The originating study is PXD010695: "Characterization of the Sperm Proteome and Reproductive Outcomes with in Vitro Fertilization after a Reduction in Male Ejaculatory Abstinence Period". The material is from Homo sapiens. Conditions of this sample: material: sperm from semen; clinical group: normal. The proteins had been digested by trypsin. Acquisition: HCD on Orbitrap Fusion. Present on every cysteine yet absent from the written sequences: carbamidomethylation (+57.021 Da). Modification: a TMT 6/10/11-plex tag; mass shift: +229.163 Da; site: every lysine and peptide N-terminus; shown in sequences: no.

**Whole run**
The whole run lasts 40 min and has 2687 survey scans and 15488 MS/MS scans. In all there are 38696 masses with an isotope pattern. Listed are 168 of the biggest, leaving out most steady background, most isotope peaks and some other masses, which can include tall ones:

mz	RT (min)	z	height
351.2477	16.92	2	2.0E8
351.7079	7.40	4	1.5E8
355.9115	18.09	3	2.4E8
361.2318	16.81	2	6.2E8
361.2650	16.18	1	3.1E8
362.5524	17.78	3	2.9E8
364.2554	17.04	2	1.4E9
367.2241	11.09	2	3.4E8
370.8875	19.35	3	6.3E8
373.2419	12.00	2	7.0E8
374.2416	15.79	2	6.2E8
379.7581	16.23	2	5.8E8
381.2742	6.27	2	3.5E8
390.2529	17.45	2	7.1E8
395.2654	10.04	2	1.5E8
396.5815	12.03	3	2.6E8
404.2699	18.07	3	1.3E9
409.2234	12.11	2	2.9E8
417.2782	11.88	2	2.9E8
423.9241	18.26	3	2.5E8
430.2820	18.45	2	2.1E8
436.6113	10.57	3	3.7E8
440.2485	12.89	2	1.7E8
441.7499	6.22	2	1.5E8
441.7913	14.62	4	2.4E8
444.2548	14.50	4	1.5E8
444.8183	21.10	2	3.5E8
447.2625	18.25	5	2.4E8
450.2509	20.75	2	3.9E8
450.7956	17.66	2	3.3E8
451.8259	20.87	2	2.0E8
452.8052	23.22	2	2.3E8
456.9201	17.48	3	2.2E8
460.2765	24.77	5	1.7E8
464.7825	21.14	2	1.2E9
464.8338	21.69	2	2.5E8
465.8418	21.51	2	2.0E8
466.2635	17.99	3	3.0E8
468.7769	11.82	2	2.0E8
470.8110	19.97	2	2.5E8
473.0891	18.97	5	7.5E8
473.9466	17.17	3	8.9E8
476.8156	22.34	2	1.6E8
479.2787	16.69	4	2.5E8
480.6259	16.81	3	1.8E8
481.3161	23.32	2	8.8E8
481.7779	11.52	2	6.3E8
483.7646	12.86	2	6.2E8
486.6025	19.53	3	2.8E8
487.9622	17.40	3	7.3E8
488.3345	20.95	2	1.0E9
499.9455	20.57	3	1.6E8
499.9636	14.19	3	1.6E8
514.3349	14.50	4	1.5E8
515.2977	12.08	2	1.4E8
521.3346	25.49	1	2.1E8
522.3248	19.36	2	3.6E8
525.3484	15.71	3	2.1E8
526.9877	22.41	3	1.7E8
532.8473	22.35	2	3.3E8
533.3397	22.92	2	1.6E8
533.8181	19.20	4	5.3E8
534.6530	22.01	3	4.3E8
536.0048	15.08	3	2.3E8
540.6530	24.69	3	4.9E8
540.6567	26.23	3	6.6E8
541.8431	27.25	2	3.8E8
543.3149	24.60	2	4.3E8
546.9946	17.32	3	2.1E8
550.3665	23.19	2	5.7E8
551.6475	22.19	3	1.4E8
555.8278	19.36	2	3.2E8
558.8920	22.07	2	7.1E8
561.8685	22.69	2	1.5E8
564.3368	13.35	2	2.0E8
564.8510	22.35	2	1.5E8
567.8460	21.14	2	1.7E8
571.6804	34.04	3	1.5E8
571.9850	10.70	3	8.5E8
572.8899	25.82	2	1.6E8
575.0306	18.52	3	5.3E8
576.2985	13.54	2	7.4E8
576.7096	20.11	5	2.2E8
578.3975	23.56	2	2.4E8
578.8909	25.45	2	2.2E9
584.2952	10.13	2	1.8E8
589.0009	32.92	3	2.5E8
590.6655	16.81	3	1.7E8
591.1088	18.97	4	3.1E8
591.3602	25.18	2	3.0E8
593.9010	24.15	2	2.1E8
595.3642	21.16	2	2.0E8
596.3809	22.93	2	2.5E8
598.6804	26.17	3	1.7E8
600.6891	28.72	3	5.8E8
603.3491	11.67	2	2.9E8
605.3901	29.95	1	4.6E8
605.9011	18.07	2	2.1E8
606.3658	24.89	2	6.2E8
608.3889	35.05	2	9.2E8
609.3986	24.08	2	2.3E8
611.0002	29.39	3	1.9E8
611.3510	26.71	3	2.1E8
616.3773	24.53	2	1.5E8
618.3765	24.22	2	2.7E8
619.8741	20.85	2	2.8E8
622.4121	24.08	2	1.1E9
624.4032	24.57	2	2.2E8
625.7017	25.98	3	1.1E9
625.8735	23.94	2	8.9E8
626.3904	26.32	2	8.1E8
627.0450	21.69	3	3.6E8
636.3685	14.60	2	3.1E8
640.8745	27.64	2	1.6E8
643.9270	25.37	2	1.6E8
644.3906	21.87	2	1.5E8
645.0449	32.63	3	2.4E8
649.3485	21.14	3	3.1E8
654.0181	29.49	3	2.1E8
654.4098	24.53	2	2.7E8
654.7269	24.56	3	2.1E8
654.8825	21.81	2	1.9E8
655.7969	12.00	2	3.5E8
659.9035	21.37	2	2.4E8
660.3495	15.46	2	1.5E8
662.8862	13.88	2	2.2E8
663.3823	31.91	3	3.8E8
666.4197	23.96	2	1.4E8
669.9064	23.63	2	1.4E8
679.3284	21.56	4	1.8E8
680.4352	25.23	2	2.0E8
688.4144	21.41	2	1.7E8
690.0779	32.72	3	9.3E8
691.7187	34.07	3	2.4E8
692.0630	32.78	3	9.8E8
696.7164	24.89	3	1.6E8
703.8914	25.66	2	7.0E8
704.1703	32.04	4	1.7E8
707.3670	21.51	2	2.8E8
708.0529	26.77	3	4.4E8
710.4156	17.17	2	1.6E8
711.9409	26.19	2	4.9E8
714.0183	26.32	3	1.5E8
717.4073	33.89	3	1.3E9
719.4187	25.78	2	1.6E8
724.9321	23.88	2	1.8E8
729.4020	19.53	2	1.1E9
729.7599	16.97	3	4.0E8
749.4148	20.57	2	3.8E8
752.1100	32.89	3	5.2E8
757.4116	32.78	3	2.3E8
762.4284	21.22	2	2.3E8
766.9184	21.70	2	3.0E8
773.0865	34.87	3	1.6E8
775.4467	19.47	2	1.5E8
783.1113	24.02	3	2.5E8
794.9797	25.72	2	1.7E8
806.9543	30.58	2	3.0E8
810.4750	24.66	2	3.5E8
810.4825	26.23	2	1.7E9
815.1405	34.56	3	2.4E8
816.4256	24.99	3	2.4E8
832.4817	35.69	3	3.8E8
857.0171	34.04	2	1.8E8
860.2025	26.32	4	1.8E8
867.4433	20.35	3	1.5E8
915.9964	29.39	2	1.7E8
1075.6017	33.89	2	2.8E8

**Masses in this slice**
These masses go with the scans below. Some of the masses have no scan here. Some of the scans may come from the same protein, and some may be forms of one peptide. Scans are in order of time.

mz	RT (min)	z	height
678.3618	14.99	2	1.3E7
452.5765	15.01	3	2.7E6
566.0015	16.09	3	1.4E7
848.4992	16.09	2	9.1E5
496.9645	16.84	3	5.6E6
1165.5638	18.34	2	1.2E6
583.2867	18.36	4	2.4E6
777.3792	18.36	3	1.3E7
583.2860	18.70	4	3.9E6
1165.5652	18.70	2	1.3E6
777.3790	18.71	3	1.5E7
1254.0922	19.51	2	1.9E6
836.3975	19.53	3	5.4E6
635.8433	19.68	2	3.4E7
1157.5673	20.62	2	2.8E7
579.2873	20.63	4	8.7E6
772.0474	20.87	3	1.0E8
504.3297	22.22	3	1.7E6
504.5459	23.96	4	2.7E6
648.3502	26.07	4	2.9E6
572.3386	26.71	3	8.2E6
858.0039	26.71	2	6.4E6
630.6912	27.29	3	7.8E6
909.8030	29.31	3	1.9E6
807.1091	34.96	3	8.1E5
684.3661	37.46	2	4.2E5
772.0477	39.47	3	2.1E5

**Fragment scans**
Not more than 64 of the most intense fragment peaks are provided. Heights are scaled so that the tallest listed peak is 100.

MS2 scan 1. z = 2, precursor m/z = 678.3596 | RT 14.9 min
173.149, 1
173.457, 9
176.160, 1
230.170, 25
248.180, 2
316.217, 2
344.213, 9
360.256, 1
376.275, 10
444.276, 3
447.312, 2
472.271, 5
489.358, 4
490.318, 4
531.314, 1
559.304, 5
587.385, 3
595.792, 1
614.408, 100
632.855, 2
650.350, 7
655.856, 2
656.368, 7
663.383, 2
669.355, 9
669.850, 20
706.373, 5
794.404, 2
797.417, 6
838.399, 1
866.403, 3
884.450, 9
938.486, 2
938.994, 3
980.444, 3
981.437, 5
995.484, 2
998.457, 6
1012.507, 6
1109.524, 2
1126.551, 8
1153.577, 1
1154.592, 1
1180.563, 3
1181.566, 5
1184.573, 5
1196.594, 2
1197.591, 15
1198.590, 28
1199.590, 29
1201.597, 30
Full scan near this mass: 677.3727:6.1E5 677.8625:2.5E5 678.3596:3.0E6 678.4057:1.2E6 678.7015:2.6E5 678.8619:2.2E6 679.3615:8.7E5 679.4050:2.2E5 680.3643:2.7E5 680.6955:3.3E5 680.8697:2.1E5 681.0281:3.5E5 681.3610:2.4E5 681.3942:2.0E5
Fragment ions:
m/z 376.275: y1+ +K
m/z 490.318: y2+ +N
m/z 650.350: y3+ +C
m/z 797.417: y4+ +F
m/z 884.450: y5+ +S
m/z 1012.507: y6+ +Q
m/z 344.213: b1+ +N
m/z 472.271: b2+ +Q
m/z 559.304: b3+ +S
m/z 706.373: b4+ +F
m/z 866.403: b5+ +C
m/z 980.444: b6+ +N
m/z 995.484: y6-NH3+
m/z 316.217: a1+
m/z 444.276: a2+
m/z 531.314: a3+
m/z 669.355: precursor-H2O++
m/z 669.850: precursor-NH3++
m/z 230.170: cleaved tag
Peptide: NQSFCNK
ID confidence: confident
Source protein: Acrosomal protein SP-10 (ACRV1, P26436)

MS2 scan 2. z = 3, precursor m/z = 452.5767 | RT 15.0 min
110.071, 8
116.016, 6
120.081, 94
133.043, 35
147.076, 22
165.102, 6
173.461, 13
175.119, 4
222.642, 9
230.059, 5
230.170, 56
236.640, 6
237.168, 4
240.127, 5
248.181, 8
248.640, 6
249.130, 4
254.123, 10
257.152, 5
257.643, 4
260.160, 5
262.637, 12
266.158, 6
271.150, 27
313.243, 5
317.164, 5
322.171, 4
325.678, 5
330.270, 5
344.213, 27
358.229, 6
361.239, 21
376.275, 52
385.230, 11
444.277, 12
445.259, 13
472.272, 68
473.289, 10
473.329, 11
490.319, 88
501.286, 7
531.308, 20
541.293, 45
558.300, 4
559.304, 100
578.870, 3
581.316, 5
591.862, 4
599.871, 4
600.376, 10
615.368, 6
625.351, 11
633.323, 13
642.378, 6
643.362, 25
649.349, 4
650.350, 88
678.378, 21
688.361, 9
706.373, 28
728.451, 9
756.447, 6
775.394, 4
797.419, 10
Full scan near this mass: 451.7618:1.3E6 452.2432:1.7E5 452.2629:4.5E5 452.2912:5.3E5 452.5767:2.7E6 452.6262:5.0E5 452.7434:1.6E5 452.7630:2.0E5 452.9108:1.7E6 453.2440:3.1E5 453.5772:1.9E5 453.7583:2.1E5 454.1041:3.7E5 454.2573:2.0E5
The same neutral mass as scan 1, in a different charge state and at about the same time. Recurring here: scan 1's b1+, b2+, b3+, b4+, y1+, y2+, y3+ and y4+.
Fragment ions:
m/z 376.275: y1+ +K
m/z 490.319: y2+ +N
m/z 650.350: y3+ +C
m/z 325.678: y3++
m/z 797.419: y4+ +F
m/z 344.213: b1+ +N
m/z 472.272: b2+ +Q
m/z 559.304: b3+ +S
m/z 706.373: b4+ +F
m/z 473.289: y2-NH3+
m/z 633.323: y3-NH3+
m/z 317.164: y3-NH3++
m/z 541.293: b3-H2O+
m/z 688.361: b4-H2O+
m/z 444.277: a2+
m/z 531.308: a3+
m/z 678.378: a4+
m/z 120.081: imm(F)
m/z 133.043: imm(C(cam))
m/z 230.170: cleaved tag
Peptide: NQSFCNK
ID confidence: confident
Source protein: Acrosomal protein SP-10 (ACRV1, P26436)

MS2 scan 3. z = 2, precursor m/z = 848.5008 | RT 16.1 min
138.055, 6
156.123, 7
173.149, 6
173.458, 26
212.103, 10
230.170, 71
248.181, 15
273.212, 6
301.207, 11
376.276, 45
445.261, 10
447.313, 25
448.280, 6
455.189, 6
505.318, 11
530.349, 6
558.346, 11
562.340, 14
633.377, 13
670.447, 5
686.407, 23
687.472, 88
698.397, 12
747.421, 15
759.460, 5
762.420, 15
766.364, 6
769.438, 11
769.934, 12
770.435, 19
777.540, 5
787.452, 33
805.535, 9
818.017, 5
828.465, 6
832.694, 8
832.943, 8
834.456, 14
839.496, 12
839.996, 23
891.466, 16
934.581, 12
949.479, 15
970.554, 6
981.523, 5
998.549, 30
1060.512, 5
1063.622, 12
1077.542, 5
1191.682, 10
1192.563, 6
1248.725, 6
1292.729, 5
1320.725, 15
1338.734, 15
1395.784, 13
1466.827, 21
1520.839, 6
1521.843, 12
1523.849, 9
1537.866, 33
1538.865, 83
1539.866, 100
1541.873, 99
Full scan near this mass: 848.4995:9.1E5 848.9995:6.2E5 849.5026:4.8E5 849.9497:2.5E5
Fragment ions:
m/z 376.276: y1+ +K
m/z 505.318: y2+ +E
m/z 633.377: y3+ +Q
m/z 762.420: y4+ +E
m/z 891.466: y5+ +E
m/z 1248.725: y6+ +K
m/z 1395.784: y7+ +F
m/z 698.397: y7++
m/z 301.207: b1+ +A
m/z 448.280: b2+ +F
m/z 805.535: b3+ +K
m/z 934.581: b4+ +E
m/z 1063.622: b5+ +E
m/z 1191.682: b6+ +Q
m/z 1320.725: b7+ +E
m/z 273.212: a1+
m/z 777.540: a3+
m/z 1292.729: a7+
m/z 839.496: precursor-H2O++
m/z 839.996: precursor-NH3++
m/z 230.170: cleaved tag
Peptide: AFKEEQEK
ID confidence: confident
Source protein: Cilia- and flagella- associated protein 210 (CFAP210, Q0VFZ6)

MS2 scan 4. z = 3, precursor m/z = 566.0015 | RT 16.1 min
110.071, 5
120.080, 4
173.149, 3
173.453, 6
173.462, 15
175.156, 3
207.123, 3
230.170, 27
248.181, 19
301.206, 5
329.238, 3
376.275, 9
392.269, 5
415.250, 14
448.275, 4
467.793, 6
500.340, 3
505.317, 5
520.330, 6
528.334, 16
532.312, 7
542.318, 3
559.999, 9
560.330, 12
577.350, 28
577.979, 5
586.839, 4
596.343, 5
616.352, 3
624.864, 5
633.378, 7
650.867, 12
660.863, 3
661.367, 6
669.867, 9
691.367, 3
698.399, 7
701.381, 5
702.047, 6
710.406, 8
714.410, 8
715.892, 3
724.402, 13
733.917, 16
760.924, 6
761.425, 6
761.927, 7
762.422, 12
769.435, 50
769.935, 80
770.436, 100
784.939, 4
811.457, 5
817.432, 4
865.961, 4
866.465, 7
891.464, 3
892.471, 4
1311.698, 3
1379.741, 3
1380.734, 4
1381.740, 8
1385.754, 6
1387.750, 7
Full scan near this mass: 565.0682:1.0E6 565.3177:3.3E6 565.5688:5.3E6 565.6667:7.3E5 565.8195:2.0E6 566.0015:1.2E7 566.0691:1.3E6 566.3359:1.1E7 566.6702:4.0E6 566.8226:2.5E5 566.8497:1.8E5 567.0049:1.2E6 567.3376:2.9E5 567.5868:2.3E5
The same neutral mass as scan 3, in a different charge state and at about the same time. Shared peaks include scan 3's b1+, b2+, y1+, y2+, y3+, y4+, y5+ and y7++.
Fragment ions:
m/z 376.275: y1+ +K
m/z 505.317: y2+ +E
m/z 633.378: y3+ +Q
m/z 762.422: y4+ +E
m/z 891.464: y5+ +E
m/z 624.864: y6++ +K
m/z 698.399: y7++ +F
m/z 301.206: b1+ +A
m/z 448.275: b2+ +F
m/z 467.793: b4++ +KE
m/z 532.312: b5++ +E
m/z 596.343: b6++ +Q
m/z 660.863: b7++ +E
m/z 616.352: y3-NH3+
m/z 559.999: precursor-H2O+++
m/z 560.330: precursor-NH3+++
m/z 120.080: imm(F)
m/z 230.170: cleaved tag
Peptide: AFKEEQEK
ID confidence: confident
Source protein: Cilia- and flagella- associated protein 210 (CFAP210, Q0VFZ6)

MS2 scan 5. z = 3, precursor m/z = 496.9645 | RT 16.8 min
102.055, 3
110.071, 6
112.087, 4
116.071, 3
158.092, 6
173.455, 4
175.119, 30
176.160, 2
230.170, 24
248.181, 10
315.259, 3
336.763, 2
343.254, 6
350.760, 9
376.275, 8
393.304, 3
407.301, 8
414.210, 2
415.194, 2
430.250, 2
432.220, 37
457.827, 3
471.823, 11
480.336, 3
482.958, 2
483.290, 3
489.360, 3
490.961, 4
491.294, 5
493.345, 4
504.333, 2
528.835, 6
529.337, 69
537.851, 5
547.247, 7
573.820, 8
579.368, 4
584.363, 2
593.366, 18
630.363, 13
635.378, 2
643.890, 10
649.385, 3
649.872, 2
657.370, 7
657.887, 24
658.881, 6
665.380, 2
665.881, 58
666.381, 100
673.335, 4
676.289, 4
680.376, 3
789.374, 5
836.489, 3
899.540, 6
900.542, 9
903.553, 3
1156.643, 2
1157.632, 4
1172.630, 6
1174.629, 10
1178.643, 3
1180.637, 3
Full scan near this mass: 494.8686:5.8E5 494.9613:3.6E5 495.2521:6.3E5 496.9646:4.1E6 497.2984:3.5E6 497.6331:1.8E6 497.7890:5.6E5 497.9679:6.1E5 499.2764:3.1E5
Fragment ions:
m/z 175.119: y1+ +R
m/z 432.220: y3+ +QE
m/z 547.247: y4+ +D
m/z 676.289: y5+ +E
m/z 789.374: y6+ +I
m/z 573.820: y7++ +K
m/z 343.254: b1+ +L
m/z 350.760: b2++ +K
m/z 407.301: b3++ +I
m/z 471.823: b4++ +E
m/z 529.337: b5++ +D
m/z 593.366: b6++ +Q
m/z 657.887: b7++ +E
m/z 158.092: y1-NH3+
m/z 414.210: y3-H2O+
m/z 415.194: y3-NH3+
m/z 584.363: b6-H2O++
m/z 315.259: a1+
m/z 490.961: precursor-H2O+++
m/z 491.294: precursor-NH3+++
m/z 102.055: imm(E)
m/z 112.087: imm(R-NH3)
m/z 230.170: cleaved tag
Peptide: LKIEDQER
ID confidence: confident
Source protein: Kinesin heavy chain isoform 5C (KIF5C, O60282)

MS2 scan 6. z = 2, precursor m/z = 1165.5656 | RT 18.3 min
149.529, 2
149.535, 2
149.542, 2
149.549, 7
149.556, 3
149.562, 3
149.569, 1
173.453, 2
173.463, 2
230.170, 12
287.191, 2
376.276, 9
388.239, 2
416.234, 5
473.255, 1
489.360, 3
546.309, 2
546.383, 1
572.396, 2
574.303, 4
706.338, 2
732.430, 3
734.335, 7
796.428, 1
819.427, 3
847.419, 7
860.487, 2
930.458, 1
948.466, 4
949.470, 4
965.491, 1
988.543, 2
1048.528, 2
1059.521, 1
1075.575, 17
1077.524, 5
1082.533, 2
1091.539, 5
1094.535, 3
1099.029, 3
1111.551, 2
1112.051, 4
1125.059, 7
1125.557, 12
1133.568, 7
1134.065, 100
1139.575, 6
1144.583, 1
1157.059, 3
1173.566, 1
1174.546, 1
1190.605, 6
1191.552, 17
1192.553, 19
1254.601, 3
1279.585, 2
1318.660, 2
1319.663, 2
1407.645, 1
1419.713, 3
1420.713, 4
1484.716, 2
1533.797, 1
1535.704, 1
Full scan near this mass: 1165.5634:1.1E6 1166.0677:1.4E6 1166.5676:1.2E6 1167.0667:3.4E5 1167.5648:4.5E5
Fragment ions:
m/z 376.276: y1+ +K
m/z 489.360: y2+ +L
m/z 796.428: y4+ +CM(ox)
m/z 1139.575: y7+ +SQQ
m/z 1254.601: y8+ +N(deam)
m/z 287.191: b1+ +G
m/z 416.234: b2+ +E
m/z 473.255: b3+ +G
m/z 574.303: b4+ +T
m/z 734.335: b5+ +C
m/z 847.419: b6+ +I
m/z 948.466: b7+ +T
m/z 1191.552: b9+ +QN(deam)
m/z 572.396: y3-CH4SO+
m/z 732.430: y4-CH4SO+
m/z 860.487: y5-CH4SO+
m/z 988.543: y6-CH4SO+
m/z 1075.575: y7-CH4SO+
m/z 1190.605: y8-CH4SO+
m/z 1318.660: y9-CH4SO+
m/z 1419.713: y10-CH4SO+
m/z 930.458: b7-H2O+
m/z 388.239: a2+
m/z 546.309: a4+
m/z 706.338: a5+
m/z 819.427: a6+
m/z 1133.568: precursor-CH4SO++
m/z 1157.059: precursor-NH3++
m/z 230.170: cleaved tag
m/z 949.470: b7+ isotope
m/z 1192.553: b9+ isotope
m/z 1319.663: y9-CH4SO+ isotope
m/z 1420.713: y10-CH4SO+ isotope
Peptide: GEGTCITQN(deam)SQQCM(ox)LK
ID confidence: confident
Source protein: Acrosomal protein SP-10 (ACRV1, P26436)

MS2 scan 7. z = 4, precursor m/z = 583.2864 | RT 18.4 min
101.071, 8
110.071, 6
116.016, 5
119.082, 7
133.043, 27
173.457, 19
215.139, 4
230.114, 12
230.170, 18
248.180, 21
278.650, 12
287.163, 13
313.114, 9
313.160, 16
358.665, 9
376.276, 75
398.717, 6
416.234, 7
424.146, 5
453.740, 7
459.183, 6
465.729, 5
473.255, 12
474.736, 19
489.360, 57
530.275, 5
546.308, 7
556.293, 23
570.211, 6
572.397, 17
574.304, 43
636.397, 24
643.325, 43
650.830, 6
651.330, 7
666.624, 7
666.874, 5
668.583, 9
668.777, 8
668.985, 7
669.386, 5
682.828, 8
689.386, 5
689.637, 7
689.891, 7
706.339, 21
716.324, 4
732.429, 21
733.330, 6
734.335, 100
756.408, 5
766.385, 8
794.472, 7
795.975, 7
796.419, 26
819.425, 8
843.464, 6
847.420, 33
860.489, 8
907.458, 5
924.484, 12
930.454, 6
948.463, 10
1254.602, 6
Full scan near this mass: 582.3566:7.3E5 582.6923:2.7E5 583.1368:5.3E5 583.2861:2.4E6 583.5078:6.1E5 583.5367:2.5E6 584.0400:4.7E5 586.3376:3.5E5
The same neutral mass as scan 6, in a different charge state and at about the same time. Shared peaks include scan 6's b4+, b5+, b6+, b7+, y1+, y2+, y4+ and y8+.
Fragment ions:
m/z 376.276: y1+ +K
m/z 489.360: y2+ +L
m/z 636.397: y3+ +M(ox)
m/z 796.419: y4+ +C
m/z 398.717: y4++
m/z 924.484: y5+ +Q
m/z 1254.602: y8+ +N(deam)SQ
m/z 416.234: b2+ +GE
m/z 473.255: b3+ +G
m/z 574.304: b4+ +T
m/z 734.335: b5+ +C
m/z 847.420: b6+ +I
m/z 948.463: b7+ +T
m/z 572.397: y3-CH4SO+
m/z 732.429: y4-CH4SO+
m/z 860.489: y5-CH4SO+
m/z 907.458: y5-NH3+
m/z 682.828: y9-H2O++
m/z 556.293: b4-H2O+
m/z 716.324: b5-H2O+
m/z 930.454: b7-H2O+
m/z 546.308: a4+
m/z 706.339: a5+
m/z 819.425: a6+
m/z 215.139: int IT
m/z 230.114: int TQ
m/z 459.183: int QN(deam)SQ
m/z 101.071: imm(Q)
m/z 133.043: imm(C(cam))
m/z 230.170: cleaved tag
Peptide: GEGTCITQN(deam)SQQCM(ox)LK
ID confidence: likely
Could also be: GEGTCITQNSQ(deam)QCM(ox)LK - unlikely; GEGTCITQ(deam)NSQQCM(ox)LK - unlikely
Source protein: Acrosomal protein SP-10 (ACRV1, P26436)

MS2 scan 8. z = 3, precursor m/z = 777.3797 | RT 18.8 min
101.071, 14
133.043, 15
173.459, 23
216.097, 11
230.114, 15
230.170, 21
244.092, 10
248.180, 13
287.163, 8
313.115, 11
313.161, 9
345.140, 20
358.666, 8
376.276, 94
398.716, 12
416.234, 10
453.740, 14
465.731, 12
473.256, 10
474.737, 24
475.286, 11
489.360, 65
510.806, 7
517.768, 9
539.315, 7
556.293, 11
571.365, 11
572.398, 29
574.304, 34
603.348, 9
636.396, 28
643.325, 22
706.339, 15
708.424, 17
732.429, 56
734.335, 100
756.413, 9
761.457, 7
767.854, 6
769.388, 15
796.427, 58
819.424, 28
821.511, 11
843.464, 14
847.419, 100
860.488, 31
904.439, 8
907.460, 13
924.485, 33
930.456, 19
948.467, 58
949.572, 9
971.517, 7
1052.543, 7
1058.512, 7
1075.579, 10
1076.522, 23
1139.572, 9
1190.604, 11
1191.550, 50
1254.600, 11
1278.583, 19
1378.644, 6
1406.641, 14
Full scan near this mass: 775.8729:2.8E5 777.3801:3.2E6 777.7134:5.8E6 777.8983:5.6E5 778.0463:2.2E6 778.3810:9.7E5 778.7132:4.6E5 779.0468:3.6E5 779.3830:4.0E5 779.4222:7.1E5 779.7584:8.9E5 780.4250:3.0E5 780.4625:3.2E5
The same neutral mass as scan 6, in a different charge state and at about the same time. Recurring here: scan 6's b6+, b7+, b9+, y1+, y2+, y4+, y7+ and y8+.
Fragment ions:
m/z 376.276: y1+ +K
m/z 489.360: y2+ +L
m/z 636.396: y3+ +M(ox)
m/z 796.427: y4+ +C
m/z 398.716: y4++
m/z 924.485: y5+ +Q
m/z 1052.543: y6+ +Q
m/z 1139.572: y7+ +S
m/z 1254.600: y8+ +N(deam)
m/z 416.234: b2+ +GE
m/z 473.256: b3+ +G
m/z 574.304: b4+ +T
m/z 734.335: b5+ +C
m/z 847.419: b6+ +I
m/z 948.467: b7+ +T
m/z 1076.522: b8+ +Q
m/z 1191.550: b9+ +N(deam)
m/z 1278.583: b10+ +S
m/z 1406.641: b11+ +Q
m/z 572.398: y3-CH4SO+
m/z 732.429: y4-CH4SO+
m/z 860.488: y5-CH4SO+
m/z 907.460: y5-NH3+
m/z 1075.579: y7-CH4SO+
m/z 1190.604: y8-CH4SO+
m/z 556.293: b4-H2O+
m/z 930.456: b7-H2O+
m/z 1058.512: b8-H2O+
m/z 706.339: a5+
m/z 819.424: a6+
m/z 1378.644: a11+
m/z 216.097: int SQ
m/z 230.114: int TQ
m/z 244.092: int QN(deam)
m/z 345.140: int TQN(deam)
m/z 101.071: imm(Q)
m/z 133.043: imm(C(cam))
m/z 230.170: cleaved tag
Peptide: GEGTCITQN(deam)SQQCM(ox)LK
ID confidence: confident
Source protein: Acrosomal protein SP-10 (ACRV1, P26436)

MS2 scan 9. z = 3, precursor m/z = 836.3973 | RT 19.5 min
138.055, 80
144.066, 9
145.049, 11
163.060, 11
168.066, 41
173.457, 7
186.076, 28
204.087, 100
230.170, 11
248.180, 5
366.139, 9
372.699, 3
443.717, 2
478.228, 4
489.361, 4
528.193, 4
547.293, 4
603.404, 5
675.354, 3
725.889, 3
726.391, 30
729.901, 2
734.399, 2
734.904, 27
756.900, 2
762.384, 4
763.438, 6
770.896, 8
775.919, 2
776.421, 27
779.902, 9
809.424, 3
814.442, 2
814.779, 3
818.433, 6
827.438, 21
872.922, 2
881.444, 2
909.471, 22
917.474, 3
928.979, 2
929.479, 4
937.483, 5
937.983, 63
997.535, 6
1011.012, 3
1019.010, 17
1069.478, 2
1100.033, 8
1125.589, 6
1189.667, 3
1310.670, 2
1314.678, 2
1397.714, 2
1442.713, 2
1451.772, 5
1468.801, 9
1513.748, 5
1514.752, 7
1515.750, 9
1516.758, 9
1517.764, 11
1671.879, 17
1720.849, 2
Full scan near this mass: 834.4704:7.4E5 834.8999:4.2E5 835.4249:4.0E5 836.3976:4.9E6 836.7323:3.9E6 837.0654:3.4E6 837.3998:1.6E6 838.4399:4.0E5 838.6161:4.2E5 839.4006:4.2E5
Fragment ions:
m/z 489.361: y2+ +KI
m/z 603.404: y3+ +N
m/z 763.438: y4+ +C
m/z 997.535: y6+ +SF
m/z 1125.589: y7+ +Q
m/z 138.055: ox HexNAc fragment
m/z 144.066: ox HexNAc fragment
m/z 168.066: ox HexNAc-2H2O
m/z 186.076: ox HexNAc-H2O
m/z 204.087: ox HexNAc
m/z 366.139: ox HexHexNAc
m/z 528.193: ox Hex2HexNAc
m/z 734.904: Y0++
m/z 909.471: Y1+Fuc++
m/z 937.983: Y2++
m/z 1011.012: Y2+Fuc++
m/z 1019.010: Y3++
m/z 1100.033: Y4++
m/z 1468.801: Y0+
m/z 1671.879: Y1+
m/z 230.170: cleaved tag
Peptide: N(HexNAc2Hex3Fuc1)QSFCNKI
ID confidence: probable
Source protein: Acrosomal protein SP-10 (ACRV1, P26436)

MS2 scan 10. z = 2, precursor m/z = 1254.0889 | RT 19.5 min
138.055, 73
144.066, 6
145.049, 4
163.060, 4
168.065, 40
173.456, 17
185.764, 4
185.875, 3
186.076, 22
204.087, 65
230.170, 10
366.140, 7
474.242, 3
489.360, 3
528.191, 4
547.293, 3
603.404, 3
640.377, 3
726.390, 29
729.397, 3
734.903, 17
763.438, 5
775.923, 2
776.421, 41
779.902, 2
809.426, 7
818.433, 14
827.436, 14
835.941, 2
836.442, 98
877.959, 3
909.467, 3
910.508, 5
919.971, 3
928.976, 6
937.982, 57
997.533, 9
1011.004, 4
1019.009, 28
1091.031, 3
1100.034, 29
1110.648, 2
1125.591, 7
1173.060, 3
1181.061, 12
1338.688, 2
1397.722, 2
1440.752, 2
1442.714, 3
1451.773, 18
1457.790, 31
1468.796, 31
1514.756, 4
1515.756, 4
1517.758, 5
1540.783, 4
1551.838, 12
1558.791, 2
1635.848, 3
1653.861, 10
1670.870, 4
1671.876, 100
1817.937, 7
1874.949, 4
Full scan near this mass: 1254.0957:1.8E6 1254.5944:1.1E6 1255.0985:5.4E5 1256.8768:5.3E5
Fragment ions:
m/z 489.360: y2+ +KI
m/z 603.404: y3+ +N
m/z 763.438: y4+ +C
m/z 910.508: y5+ +F
m/z 997.533: y6+ +S
m/z 1125.591: y7+ +Q
m/z 138.055: ox HexNAc fragment
m/z 144.066: ox HexNAc fragment
m/z 168.065: ox HexNAc-2H2O
m/z 186.076: ox HexNAc-H2O
m/z 204.087: ox HexNAc
m/z 366.140: ox HexHexNAc
m/z 528.191: ox Hex2HexNAc
m/z 734.903: Y0++
m/z 836.442: Y1++
m/z 909.467: Y1+Fuc++
m/z 937.982: Y2++
m/z 1011.004: Y2+Fuc++
m/z 1019.009: Y3++
m/z 1100.034: Y4++
m/z 1181.061: Y5++
m/z 1468.796: Y0+
m/z 1671.876: Y1+
m/z 1817.937: Y1+Fuc+
m/z 1874.949: Y2+
m/z 230.170: cleaved tag
Peptide: N(HexNAc2Hex3Fuc1)QSFCNKI
ID confidence: probable
Source protein: Acrosomal protein SP-10 (ACRV1, P26436)

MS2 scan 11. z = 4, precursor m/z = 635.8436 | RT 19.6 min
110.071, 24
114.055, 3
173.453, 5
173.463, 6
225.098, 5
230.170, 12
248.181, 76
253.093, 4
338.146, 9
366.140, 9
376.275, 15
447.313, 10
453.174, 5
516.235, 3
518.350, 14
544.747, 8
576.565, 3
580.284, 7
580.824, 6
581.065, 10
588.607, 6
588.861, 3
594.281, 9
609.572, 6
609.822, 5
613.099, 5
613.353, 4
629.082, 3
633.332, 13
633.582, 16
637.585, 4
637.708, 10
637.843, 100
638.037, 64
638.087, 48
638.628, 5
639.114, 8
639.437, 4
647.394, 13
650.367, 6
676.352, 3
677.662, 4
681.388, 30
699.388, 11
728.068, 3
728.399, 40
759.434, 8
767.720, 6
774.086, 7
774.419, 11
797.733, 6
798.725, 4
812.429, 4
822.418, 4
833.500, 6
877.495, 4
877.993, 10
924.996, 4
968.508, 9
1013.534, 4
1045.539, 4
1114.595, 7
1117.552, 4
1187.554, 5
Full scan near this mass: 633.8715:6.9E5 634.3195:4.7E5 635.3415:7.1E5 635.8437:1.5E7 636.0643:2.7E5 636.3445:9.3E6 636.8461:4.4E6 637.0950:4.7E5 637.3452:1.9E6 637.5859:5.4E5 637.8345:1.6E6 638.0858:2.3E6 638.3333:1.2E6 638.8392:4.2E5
Fragment ions: nothing assigned
Peptide: no confident match

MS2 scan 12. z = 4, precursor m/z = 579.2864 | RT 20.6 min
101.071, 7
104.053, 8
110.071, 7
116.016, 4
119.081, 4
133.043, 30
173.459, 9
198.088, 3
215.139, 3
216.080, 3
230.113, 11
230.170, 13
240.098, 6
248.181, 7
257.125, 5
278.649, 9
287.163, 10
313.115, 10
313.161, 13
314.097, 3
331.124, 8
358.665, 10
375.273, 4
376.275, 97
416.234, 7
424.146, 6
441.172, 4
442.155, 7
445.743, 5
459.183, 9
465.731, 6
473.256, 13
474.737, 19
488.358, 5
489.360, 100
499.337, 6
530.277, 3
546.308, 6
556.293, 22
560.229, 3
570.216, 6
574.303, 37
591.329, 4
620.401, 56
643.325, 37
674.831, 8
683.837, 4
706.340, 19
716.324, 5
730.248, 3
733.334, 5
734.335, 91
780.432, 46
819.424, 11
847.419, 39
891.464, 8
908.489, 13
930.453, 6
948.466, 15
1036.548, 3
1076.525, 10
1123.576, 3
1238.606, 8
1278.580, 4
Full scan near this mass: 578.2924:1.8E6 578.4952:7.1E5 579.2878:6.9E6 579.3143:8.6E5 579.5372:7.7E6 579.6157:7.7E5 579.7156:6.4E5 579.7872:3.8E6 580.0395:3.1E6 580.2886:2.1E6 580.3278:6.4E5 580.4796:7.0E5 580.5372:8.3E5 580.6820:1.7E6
Compared with scan 6, this peptide measures about 16.00 Da lighter. The peaks in common include that scan's b2+, b3+, b4+, b5+, b6+, b7+, y1+ and y2+. Shifted by that mass: that scan's y4+ to 780.432, y7+ to 1123.576, y8+ to 1238.606.
Fragment ions:
m/z 376.275: y1+ +K
m/z 489.360: y2+ +L
m/z 620.401: y3+ +M
m/z 780.432: y4+ +C
m/z 908.489: y5+ +Q
m/z 1036.548: y6+ +Q
m/z 1123.576: y7+ +S
m/z 1238.606: y8+ +N(deam)
m/z 683.837: y9++ +Q
m/z 416.234: b2+ +GE
m/z 473.256: b3+ +G
m/z 574.303: b4+ +T
m/z 734.335: b5+ +C
m/z 847.419: b6+ +I
m/z 948.466: b7+ +T
m/z 1076.525: b8+ +Q
m/z 1278.580: b10+ +N(deam)S
m/z 891.464: y5-NH3+
m/z 674.831: y9-H2O++
m/z 556.293: b4-H2O+
m/z 716.324: b5-H2O+
m/z 930.453: b7-H2O+
m/z 546.308: a4+
m/z 706.340: a5+
m/z 819.424: a6+
m/z 215.139: int IT
m/z 230.113: int TQ
m/z 257.125: int QQ
m/z 313.115: int QN(deam)S-H2O
m/z 331.124: int QN(deam)S
m/z 459.183: int QN(deam)SQ
m/z 101.071: imm(Q)
m/z 104.053: imm(M)
m/z 133.043: imm(C(cam))
m/z 230.170: cleaved tag
Peptide: GEGTCITQN(deam)SQQCMLK
ID confidence: confident
Source protein: Acrosomal protein SP-10 (ACRV1, P26436)

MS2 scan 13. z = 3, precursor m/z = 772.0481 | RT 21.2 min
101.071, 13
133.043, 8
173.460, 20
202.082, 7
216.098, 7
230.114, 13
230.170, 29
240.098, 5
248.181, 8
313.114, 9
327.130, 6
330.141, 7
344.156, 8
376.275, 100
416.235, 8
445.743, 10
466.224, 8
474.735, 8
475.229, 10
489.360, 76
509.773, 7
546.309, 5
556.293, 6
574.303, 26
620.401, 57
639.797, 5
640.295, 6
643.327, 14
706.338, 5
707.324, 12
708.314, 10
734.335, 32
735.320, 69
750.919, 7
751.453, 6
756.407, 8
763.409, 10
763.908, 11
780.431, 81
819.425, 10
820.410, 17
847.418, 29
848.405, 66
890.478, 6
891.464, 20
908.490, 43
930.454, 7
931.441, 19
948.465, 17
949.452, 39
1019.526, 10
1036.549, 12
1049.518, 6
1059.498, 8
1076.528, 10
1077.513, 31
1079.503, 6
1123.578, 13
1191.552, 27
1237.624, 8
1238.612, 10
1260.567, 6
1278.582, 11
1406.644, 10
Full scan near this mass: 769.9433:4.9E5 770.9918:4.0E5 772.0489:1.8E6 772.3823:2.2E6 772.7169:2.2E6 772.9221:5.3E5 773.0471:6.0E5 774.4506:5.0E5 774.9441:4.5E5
The same neutral mass as scan 12, in a different charge state. A modification may sit on another residue here, which would move the fragments between the two sites. The peaks in common include that scan's b10+, y1+, y2+, y3+, y4+, y5+, y6+ and y7+.
Fragment ions:
m/z 376.275: y1+ +K
m/z 489.360: y2+ +L
m/z 620.401: y3+ +M
m/z 780.431: y4+ +C
m/z 908.490: y5+ +Q
m/z 1036.549: y6+ +Q
m/z 1123.578: y7+ +S
m/z 1237.624: y8+ +N
m/z 416.235: b2+ +GE
m/z 574.303: b4+ +GT
m/z 734.335: b5+ +C
m/z 847.418: b6+ +I
m/z 948.465: b7+ +T
m/z 1077.513: b8+ +Q(deam)
m/z 1191.552: b9+ +N
m/z 1278.582: b10+ +S
m/z 1406.644: b11+ +Q
m/z 763.409: y4-NH3+
m/z 891.464: y5-NH3+
m/z 1019.526: y6-NH3+
m/z 556.293: b4-H2O+
m/z 930.454: b7-H2O+
m/z 1059.498: b8-H2O+
m/z 1260.567: b10-H2O+
m/z 546.309: a4+
m/z 706.338: a5+
m/z 819.425: a6+
m/z 1049.518: a8+
m/z 202.082: int NS
m/z 216.098: int SQ
m/z 330.141: int NSQ
m/z 344.156: int SQQ
m/z 101.071: imm(Q)
m/z 133.043: imm(C(cam))
m/z 230.170: cleaved tag
Peptide: GEGTCITQ(deam)NSQQCMLK
ID confidence: likely
Could also be: GEGTCITQN(deam)SQQCMLK - unlikely
The fragments leave the site open.
Source protein: Acrosomal protein SP-10 (ACRV1, P26436)

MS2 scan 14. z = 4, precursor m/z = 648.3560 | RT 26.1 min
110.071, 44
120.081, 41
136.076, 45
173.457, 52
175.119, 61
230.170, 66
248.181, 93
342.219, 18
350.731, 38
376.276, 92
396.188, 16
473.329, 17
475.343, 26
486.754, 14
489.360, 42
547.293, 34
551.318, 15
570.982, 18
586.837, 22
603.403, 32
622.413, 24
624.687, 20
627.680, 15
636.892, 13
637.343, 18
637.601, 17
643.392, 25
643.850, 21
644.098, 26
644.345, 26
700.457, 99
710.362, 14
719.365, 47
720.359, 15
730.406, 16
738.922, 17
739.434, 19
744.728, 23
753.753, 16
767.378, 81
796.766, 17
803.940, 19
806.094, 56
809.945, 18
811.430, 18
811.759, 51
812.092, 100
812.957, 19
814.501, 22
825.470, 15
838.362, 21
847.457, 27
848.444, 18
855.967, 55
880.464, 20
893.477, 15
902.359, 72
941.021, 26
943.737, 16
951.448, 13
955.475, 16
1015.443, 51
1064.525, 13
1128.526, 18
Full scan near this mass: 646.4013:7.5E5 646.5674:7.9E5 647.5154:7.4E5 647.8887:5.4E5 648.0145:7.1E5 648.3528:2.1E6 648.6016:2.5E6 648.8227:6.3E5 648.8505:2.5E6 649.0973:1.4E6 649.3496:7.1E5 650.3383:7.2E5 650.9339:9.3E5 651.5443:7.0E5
Fragment ions:
m/z 175.119: y1+ +R
m/z 486.754: y8++
m/z 738.922: y10++ +FK
m/z 855.967: y12++ +SF
m/z 570.982: y12+++
m/z 941.021: y14++ +GL
m/z 627.680: y14+++
m/z 744.728: y17+++ +TSY
m/z 547.293: b3+ +ETS
m/z 710.362: b4+ +Y
m/z 767.378: b5+ +G
m/z 880.464: b6+ +L
m/z 809.945: b10++
m/z 624.687: b12+++ +PR
m/z 806.094: b17+++
m/z 955.475: y8-NH3+
m/z 730.406: y10-NH3++
m/z 803.940: y11-NH3++
m/z 847.457: y12-NH3++
m/z 643.850: precursor-H2O++++
m/z 644.098: precursor-NH3++++
m/z 739.434: int SFFK
m/z 120.081: imm(F)
m/z 136.076: imm(Y)
m/z 230.170: cleaved tag
m/z 644.345: precursor-NH3++++ isotope
Peptide: ETSYGLSFFKPRPGNFER
ID confidence: probable
Source protein: Sorting and assembly machinery component 50 homolog (SAMM50, Q9Y512)

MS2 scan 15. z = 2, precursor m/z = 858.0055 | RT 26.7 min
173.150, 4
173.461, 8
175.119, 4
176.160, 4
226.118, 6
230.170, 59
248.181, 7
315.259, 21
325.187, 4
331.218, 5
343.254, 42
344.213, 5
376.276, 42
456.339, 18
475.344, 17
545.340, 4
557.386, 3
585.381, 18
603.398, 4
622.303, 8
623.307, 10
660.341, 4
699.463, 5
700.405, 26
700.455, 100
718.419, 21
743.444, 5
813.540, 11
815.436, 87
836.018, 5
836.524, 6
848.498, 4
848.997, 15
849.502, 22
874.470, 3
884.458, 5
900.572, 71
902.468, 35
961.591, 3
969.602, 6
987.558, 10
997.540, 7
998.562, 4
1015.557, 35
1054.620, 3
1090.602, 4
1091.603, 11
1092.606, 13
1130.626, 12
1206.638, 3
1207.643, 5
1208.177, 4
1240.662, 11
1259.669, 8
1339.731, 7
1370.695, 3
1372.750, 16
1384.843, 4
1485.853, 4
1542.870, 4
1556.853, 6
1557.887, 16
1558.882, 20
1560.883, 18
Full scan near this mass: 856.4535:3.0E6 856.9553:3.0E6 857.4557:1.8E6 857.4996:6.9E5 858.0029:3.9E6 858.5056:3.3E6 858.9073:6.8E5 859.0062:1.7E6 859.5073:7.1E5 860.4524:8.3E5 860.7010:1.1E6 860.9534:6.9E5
Fragment ions:
m/z 376.276: y1+ +K
m/z 475.344: y2+ +V
m/z 603.398: y3+ +Q
m/z 700.455: y4+ +P
m/z 813.540: y5+ +I
m/z 900.572: y6+ +S
m/z 1130.626: y8+ +DN(deam)
m/z 1259.669: y9+ +E
m/z 1372.750: y10+ +L
m/z 343.254: b1+ +I
m/z 456.339: b2+ +L
m/z 585.381: b3+ +E
m/z 700.405: b4+ +D
m/z 815.436: b5+ +N(deam)
m/z 902.468: b6+ +S
m/z 1015.557: b7+ +I
m/z 1240.662: b9+ +PQ
m/z 1339.731: b10+ +V
m/z 884.458: b6-H2O+
m/z 997.540: b7-H2O+
m/z 315.259: a1+
m/z 557.386: a3+
m/z 874.470: a6+
m/z 987.558: a7+
m/z 848.997: precursor-H2O++
m/z 226.118: int PQ
m/z 325.187: int PQV
m/z 230.170: cleaved tag
m/z 849.502: precursor-H2O++ isotope
Peptide: ILEDN(deam)SIPQVK
ID confidence: confident
Source protein: Pyruvate dehydrogenase E1 component subunit beta, mitochondrial (PDHB, P11177)

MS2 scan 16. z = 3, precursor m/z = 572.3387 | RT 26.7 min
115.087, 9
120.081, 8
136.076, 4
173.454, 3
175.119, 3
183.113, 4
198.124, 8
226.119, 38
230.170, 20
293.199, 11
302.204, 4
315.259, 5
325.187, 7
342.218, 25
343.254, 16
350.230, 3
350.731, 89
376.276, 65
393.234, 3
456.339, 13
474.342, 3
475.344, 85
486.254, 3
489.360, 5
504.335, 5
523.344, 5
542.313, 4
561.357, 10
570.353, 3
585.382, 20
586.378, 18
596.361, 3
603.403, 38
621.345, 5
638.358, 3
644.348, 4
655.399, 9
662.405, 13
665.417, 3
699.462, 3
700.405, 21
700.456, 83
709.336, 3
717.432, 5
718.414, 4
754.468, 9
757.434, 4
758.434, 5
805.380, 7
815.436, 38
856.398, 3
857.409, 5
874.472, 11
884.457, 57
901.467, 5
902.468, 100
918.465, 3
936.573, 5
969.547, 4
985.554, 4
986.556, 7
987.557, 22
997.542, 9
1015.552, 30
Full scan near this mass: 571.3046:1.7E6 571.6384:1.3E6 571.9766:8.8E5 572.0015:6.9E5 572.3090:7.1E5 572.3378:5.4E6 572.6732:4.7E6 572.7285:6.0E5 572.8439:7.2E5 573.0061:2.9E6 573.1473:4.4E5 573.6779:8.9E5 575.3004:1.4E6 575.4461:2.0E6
The same neutral mass as scan 15, in a different charge state and at about the same time. Recurring here: that scan's b4+, b5+, b6+, b7+, y1+, y2+, y3+ and y4+.
Fragment ions:
m/z 376.276: y1+ +K
m/z 475.344: y2+ +V
m/z 603.403: y3+ +Q
m/z 302.204: y3++
m/z 700.456: y4+ +P
m/z 350.731: y4++
m/z 343.254: b1+ +I
m/z 456.339: b2+ +L
m/z 585.382: b3+ +E
m/z 700.405: b4+ +D
m/z 815.436: b5+ +N(deam)
m/z 902.468: b6+ +S
m/z 1015.552: b7+ +I
m/z 586.378: y3-NH3+
m/z 342.218: y4-NH3++
m/z 884.457: b6-H2O+
m/z 997.542: b7-H2O+
m/z 315.259: a1+
m/z 874.472: a6+
m/z 987.557: a7+
m/z 198.124: int PQ-CO
m/z 226.119: int PQ
m/z 325.187: int PQV
m/z 230.170: cleaved tag
Peptide: ILEDN(deam)SIPQVK
ID confidence: confident
Source protein: Pyruvate dehydrogenase E1 component subunit beta, mitochondrial (PDHB, P11177)

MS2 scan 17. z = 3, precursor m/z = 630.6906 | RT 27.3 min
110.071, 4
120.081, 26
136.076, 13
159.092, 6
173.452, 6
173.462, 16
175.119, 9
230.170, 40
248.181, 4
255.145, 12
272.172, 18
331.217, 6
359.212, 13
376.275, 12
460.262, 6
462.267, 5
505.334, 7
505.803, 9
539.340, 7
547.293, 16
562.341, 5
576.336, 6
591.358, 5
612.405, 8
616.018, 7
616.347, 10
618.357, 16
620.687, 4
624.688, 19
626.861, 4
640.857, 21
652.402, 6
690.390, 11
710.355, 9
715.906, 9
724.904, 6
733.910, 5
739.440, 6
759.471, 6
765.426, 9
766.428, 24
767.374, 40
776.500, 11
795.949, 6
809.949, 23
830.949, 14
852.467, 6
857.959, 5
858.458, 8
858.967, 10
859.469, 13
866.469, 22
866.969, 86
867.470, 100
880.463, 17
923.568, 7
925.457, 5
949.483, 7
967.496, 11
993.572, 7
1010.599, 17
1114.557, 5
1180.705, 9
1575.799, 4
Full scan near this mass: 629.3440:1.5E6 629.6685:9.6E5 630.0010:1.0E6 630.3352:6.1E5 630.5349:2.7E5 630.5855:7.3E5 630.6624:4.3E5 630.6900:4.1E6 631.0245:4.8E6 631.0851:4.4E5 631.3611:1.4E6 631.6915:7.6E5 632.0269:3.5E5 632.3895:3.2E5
Relative to scan 14, the neutral mass is about 700.34 Da lighter. The peaks in common include that scan's b3+, b4+, b5+, b6+, b10++ and y1+. Shifted by that mass, divided by the ion's charge: that scan's y12++ to 505.803 (y6++ here).
Fragment ions:
m/z 175.119: y1+ +R
m/z 272.172: y2+ +P
m/z 776.500: y4+ +FK
m/z 923.568: y5+ +F
m/z 1010.599: y6+ +S
m/z 505.803: y6++
m/z 562.341: y7++ +L
m/z 1180.705: y8+ +G
m/z 715.906: y10++ +SY
m/z 766.428: y11++ +T
m/z 359.212: b1+ +E
m/z 460.262: b2+ +T
m/z 547.293: b3+ +S
m/z 710.355: b4+ +Y
m/z 767.374: b5+ +G
m/z 880.463: b6+ +L
m/z 967.496: b7+ +S
m/z 1114.557: b8+ +F
m/z 809.949: b10++ +FK
m/z 255.145: y2-NH3+
m/z 612.405: y3-NH3+
m/z 759.471: y4-NH3+
m/z 993.572: y6-NH3+
m/z 949.483: b7-H2O+
m/z 331.217: a1+
m/z 852.467: a6+
m/z 624.688: precursor-H2O+++
m/z 505.334: int FK
m/z 652.402: int FFK
m/z 120.081: imm(F)
m/z 136.076: imm(Y)
m/z 230.170: cleaved tag
Peptide: ETSYGLSFFKPR
ID confidence: confident
Source protein: Sorting and assembly machinery component 50 homolog (SAMM50, Q9Y512)

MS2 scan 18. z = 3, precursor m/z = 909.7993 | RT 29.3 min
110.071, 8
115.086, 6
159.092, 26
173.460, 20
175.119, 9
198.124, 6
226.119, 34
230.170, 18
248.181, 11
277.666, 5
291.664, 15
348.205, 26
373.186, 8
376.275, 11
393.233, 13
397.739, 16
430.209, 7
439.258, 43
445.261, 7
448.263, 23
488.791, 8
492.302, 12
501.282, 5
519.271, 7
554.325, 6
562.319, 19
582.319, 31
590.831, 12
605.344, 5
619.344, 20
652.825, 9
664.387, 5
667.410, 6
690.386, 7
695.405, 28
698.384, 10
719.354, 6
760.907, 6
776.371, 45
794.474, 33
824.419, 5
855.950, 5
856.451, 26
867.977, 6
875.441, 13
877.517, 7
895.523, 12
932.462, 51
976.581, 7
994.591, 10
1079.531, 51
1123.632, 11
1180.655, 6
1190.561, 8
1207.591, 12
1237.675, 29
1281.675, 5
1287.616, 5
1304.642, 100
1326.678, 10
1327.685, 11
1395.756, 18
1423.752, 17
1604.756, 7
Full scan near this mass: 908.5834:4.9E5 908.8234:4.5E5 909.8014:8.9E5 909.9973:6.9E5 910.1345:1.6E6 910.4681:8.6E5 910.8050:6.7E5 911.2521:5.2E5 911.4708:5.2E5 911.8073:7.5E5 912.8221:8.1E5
Fragment ions:
m/z 175.119: y1+ +R
m/z 519.271: y4+ +ICA
m/z 719.354: y6+ +AE
m/z 776.371: y7+ +G
m/z 875.441: y8+ +V
m/z 932.462: y9+ +G
m/z 1079.531: y10+ +F
m/z 1207.591: y11+ +Q
m/z 1304.642: y12+ +P
m/z 652.825: y12++
m/z 1604.756: y15+ +GGW
m/z 445.261: b2+ +TN
m/z 582.319: b3+ +H
m/z 291.664: b3++
m/z 695.405: b4+ +L
m/z 348.205: b4++
m/z 794.474: b5+ +V
m/z 397.739: b5++
m/z 895.523: b6+ +T
m/z 448.263: b6++
m/z 994.591: b7+ +V
m/z 1123.632: b8+ +E
m/z 562.319: b8++
m/z 1180.655: b9+ +G
m/z 590.831: b9++
m/z 1237.675: b10+ +G
m/z 619.344: b10++
m/z 1423.752: b11+ +W
m/z 760.907: b12++ +P
m/z 1190.561: y11-NH3+
m/z 1287.616: y12-NH3+
m/z 877.517: b6-H2O+
m/z 439.258: b6-H2O++
m/z 976.581: b7-H2O+
m/z 488.791: b7-H2O++
m/z 554.325: a3+
m/z 667.410: a4+
m/z 1395.756: a11+
m/z 198.124: int PQ-CO
m/z 226.119: int PQ
m/z 373.186: int PQF
m/z 430.209: int PQFG
m/z 110.071: imm(H)
m/z 159.092: imm(W)
m/z 230.170: cleaved tag
Peptide: TNHLVTVEGGWPQFGVGAEICAR
ID confidence: confident
Source protein: Pyruvate dehydrogenase E1 component subunit beta, mitochondrial (PDHB, P11177)

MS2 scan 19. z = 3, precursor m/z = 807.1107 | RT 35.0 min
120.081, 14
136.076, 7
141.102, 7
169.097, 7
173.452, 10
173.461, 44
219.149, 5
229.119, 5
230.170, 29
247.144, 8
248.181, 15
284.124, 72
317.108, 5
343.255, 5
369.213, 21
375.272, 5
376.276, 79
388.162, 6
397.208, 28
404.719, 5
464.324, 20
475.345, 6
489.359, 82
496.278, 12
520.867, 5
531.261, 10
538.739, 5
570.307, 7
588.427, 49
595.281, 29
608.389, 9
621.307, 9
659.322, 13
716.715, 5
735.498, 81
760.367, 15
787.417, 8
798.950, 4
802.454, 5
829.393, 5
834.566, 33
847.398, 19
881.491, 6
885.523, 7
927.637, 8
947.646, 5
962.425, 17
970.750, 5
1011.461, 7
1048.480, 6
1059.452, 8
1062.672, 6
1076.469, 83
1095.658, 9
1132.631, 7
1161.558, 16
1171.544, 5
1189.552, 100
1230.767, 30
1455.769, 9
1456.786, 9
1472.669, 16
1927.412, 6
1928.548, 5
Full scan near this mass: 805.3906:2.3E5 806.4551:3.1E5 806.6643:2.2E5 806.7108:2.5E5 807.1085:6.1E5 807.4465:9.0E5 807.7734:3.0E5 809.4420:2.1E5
Fragment ions:
m/z 376.276: y1+ +K
m/z 489.359: y2+ +L
m/z 588.427: y3+ +V
m/z 735.498: y4+ +F
m/z 834.566: y5+ +V
m/z 947.646: y6+ +I
m/z 1062.672: y7+ +D
m/z 1230.767: y9+ +PA
m/z 531.261: b3+ +EGD
m/z 659.322: b4+ +Q
m/z 760.367: b5+ +T
m/z 847.398: b6+ +S
m/z 962.425: b7+ +N(deam)
m/z 1076.469: b8+ +N
m/z 1189.552: b9+ +I
m/z 1472.669: b12+ +PAD
m/z 829.393: b6-H2O+
m/z 1059.452: b8-NH3+
m/z 1171.544: b9-H2O+
m/z 1048.480: a8+
m/z 1161.558: a9+
m/z 141.102: int PA-CO
m/z 169.097: int PA
m/z 219.149: int VF-CO
m/z 229.119: int DI
m/z 247.144: int VF
m/z 284.124: int PAD
m/z 317.108: int SN(deam)N
m/z 397.208: int IPAD
m/z 496.278: int PADIV
m/z 120.081: imm(F)
m/z 230.170: cleaved tag
Peptide: EGDQTSN(deam)NIPADIVFVLK
ID confidence: confident
Source protein: DnaJ homolog subfamily B member 1 (DNAJB1, P25685)

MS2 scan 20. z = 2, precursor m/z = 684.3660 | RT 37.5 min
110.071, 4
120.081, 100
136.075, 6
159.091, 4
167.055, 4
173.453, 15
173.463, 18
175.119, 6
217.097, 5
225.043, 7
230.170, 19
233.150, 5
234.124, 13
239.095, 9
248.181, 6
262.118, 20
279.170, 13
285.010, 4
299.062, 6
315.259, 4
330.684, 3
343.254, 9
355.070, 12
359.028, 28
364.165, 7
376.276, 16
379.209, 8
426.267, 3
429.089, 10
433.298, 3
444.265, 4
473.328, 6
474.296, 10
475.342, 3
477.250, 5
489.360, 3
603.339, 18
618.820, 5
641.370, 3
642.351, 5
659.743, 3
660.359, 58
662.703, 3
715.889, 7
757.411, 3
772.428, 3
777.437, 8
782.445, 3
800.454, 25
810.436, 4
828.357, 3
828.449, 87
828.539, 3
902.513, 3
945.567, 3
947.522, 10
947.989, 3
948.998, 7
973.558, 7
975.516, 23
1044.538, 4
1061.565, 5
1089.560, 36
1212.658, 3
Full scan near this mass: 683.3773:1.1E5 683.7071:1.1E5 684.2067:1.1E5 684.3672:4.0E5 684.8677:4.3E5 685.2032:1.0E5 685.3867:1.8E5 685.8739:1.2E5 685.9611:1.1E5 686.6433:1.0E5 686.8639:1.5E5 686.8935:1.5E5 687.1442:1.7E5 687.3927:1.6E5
Fragment ions:
m/z 279.170: y2+ +FL
m/z 343.254: b1+ +I
m/z 474.296: b2+ +M
m/z 603.339: b3+ +E
m/z 660.359: b4+ +G
m/z 757.411: b5+ +P
m/z 828.449: b6+ +A
m/z 975.516: b7+ +F
m/z 1089.560: b8+ +N
m/z 642.351: b4-H2O+
m/z 810.436: b6-H2O+
m/z 315.259: a1+
m/z 800.454: a6+
m/z 947.522: a7+
m/z 1061.565: a8+
m/z 234.124: int FN-CO
m/z 262.118: int FN
m/z 120.081: imm(F)
m/z 230.170: cleaved tag
Peptide: IMEGPAFNFL
ID confidence: confident
Source protein: Pyruvate dehydrogenase E1 component subunit beta, mitochondrial (PDHB, P11177)

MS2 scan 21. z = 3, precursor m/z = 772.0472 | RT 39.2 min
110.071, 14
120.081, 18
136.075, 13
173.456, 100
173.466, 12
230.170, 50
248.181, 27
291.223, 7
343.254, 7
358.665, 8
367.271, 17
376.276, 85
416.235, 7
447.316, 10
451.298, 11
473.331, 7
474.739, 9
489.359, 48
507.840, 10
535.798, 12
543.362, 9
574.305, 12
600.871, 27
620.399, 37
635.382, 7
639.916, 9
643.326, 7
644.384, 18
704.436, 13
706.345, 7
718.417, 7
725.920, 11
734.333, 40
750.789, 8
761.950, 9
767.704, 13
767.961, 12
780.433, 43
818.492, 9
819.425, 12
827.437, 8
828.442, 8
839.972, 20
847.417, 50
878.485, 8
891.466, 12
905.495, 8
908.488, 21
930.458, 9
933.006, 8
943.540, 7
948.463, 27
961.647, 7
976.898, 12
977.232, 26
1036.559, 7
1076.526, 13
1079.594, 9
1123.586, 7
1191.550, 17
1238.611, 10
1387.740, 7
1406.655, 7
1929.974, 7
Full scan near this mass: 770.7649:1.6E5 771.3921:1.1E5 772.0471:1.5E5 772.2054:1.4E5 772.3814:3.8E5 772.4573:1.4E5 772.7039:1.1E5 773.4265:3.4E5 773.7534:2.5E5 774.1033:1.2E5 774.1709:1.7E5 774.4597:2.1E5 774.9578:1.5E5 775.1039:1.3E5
Same neutral mass as scan 12, at another charge, but 19 min later. Recurring here: that scan's y1+, y2+, y3+, y4+, y5+, y6+, y7+ and y8+.
Fragment ions:
m/z 376.276: y1+ +K
m/z 489.359: y2+ +L
m/z 620.399: y3+ +M
m/z 780.433: y4+ +C
m/z 908.488: y5+ +Q
m/z 1036.559: y6+ +Q
m/z 1123.586: y7+ +S
m/z 1238.611: y8+ +N(deam)
m/z 416.235: b2+ +GE
m/z 574.305: b4+ +GT
m/z 734.333: b5+ +C
m/z 847.417: b6+ +I
m/z 948.463: b7+ +T
m/z 1076.526: b8+ +Q
m/z 1191.550: b9+ +N(deam)
m/z 1406.655: b11+ +SQ
m/z 891.466: y5-NH3+
m/z 930.458: b7-H2O+
m/z 819.425: a6+
m/z 230.170: cleaved tag
Peptide: GEGTCITQN(deam)SQQCMLK
ID confidence: confident
Source protein: Acrosomal protein SP-10 (ACRV1, P26436)

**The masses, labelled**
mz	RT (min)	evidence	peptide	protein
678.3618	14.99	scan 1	NQSFCNK	ACRV1
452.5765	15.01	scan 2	NQSFCNK	ACRV1
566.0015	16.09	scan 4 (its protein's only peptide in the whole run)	AFKEEQEK	CFAP210 (rests on one peptide)
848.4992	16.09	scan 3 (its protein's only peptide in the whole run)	AFKEEQEK	CFAP210 (rests on one peptide)
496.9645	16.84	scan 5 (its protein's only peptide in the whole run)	LKIEDQER	KIF5C (rests on one peptide)
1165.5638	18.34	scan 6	GEGTCITQN(deam)SQQCM(ox)LK	ACRV1
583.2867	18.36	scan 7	GEGTCITQN(deam)SQQCM(ox)LK (uncertain)	ACRV1
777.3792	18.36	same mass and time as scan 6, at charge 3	GEGTCITQN(deam)SQQCM(ox)LK	ACRV1
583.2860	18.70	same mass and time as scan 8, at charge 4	GEGTCITQN(deam)SQQCM(ox)LK	ACRV1
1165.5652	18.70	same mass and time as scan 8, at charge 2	GEGTCITQN(deam)SQQCM(ox)LK	ACRV1
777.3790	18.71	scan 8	GEGTCITQN(deam)SQQCM(ox)LK	ACRV1
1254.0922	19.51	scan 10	N(HexNAc2Hex3Fuc1)QSFCNKI	ACRV1
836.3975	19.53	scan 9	N(HexNAc2Hex3Fuc1)QSFCNKI	ACRV1
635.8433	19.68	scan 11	unlabelled	-
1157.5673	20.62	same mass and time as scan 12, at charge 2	GEGTCITQN(deam)SQQCMLK	ACRV1
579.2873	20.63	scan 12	GEGTCITQN(deam)SQQCMLK	ACRV1
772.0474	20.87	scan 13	GEGTCITQ(deam)NSQQCMLK (site uncertain)	ACRV1
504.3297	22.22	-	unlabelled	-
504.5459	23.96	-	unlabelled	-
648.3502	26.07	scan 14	ETSYGLSFFKPRPGNFER	SAMM50
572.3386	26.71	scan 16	ILEDN(deam)SIPQVK	PDHB
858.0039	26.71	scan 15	ILEDN(deam)SIPQVK	PDHB
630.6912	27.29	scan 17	ETSYGLSFFKPR	SAMM50
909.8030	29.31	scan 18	TNHLVTVEGGWPQFGVGAEICAR	PDHB
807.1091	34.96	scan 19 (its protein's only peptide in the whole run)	EGDQTSN(deam)NIPADIVFVLK	DNAJB1 (rests on one peptide)
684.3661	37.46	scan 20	IMEGPAFNFL	PDHB
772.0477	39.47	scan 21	GEGTCITQN(deam)SQQCMLK	ACRV1

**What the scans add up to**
- Scans 1, 2, 6, 7, 8, 9, 10, 12, 13 and 21: 3 peptides of Acrosomal protein SP-10 (ACRV1, P26436). These scans cover residues 205-220 and 258-265 of its 265 residues.
- Scans 14 and 17: 2 peptides of Sorting and assembly machinery component 50 homolog (SAMM50, Q9Y512). These scans cover residues 169-186 of its 469 residues.
- Scans 15, 16, 18 and 20: 3 peptides of Pyruvate dehydrogenase E1 component subunit beta, mitochondrial (PDHB, P11177). These scans cover residues 286-318 and 337-347 of its 359 residues.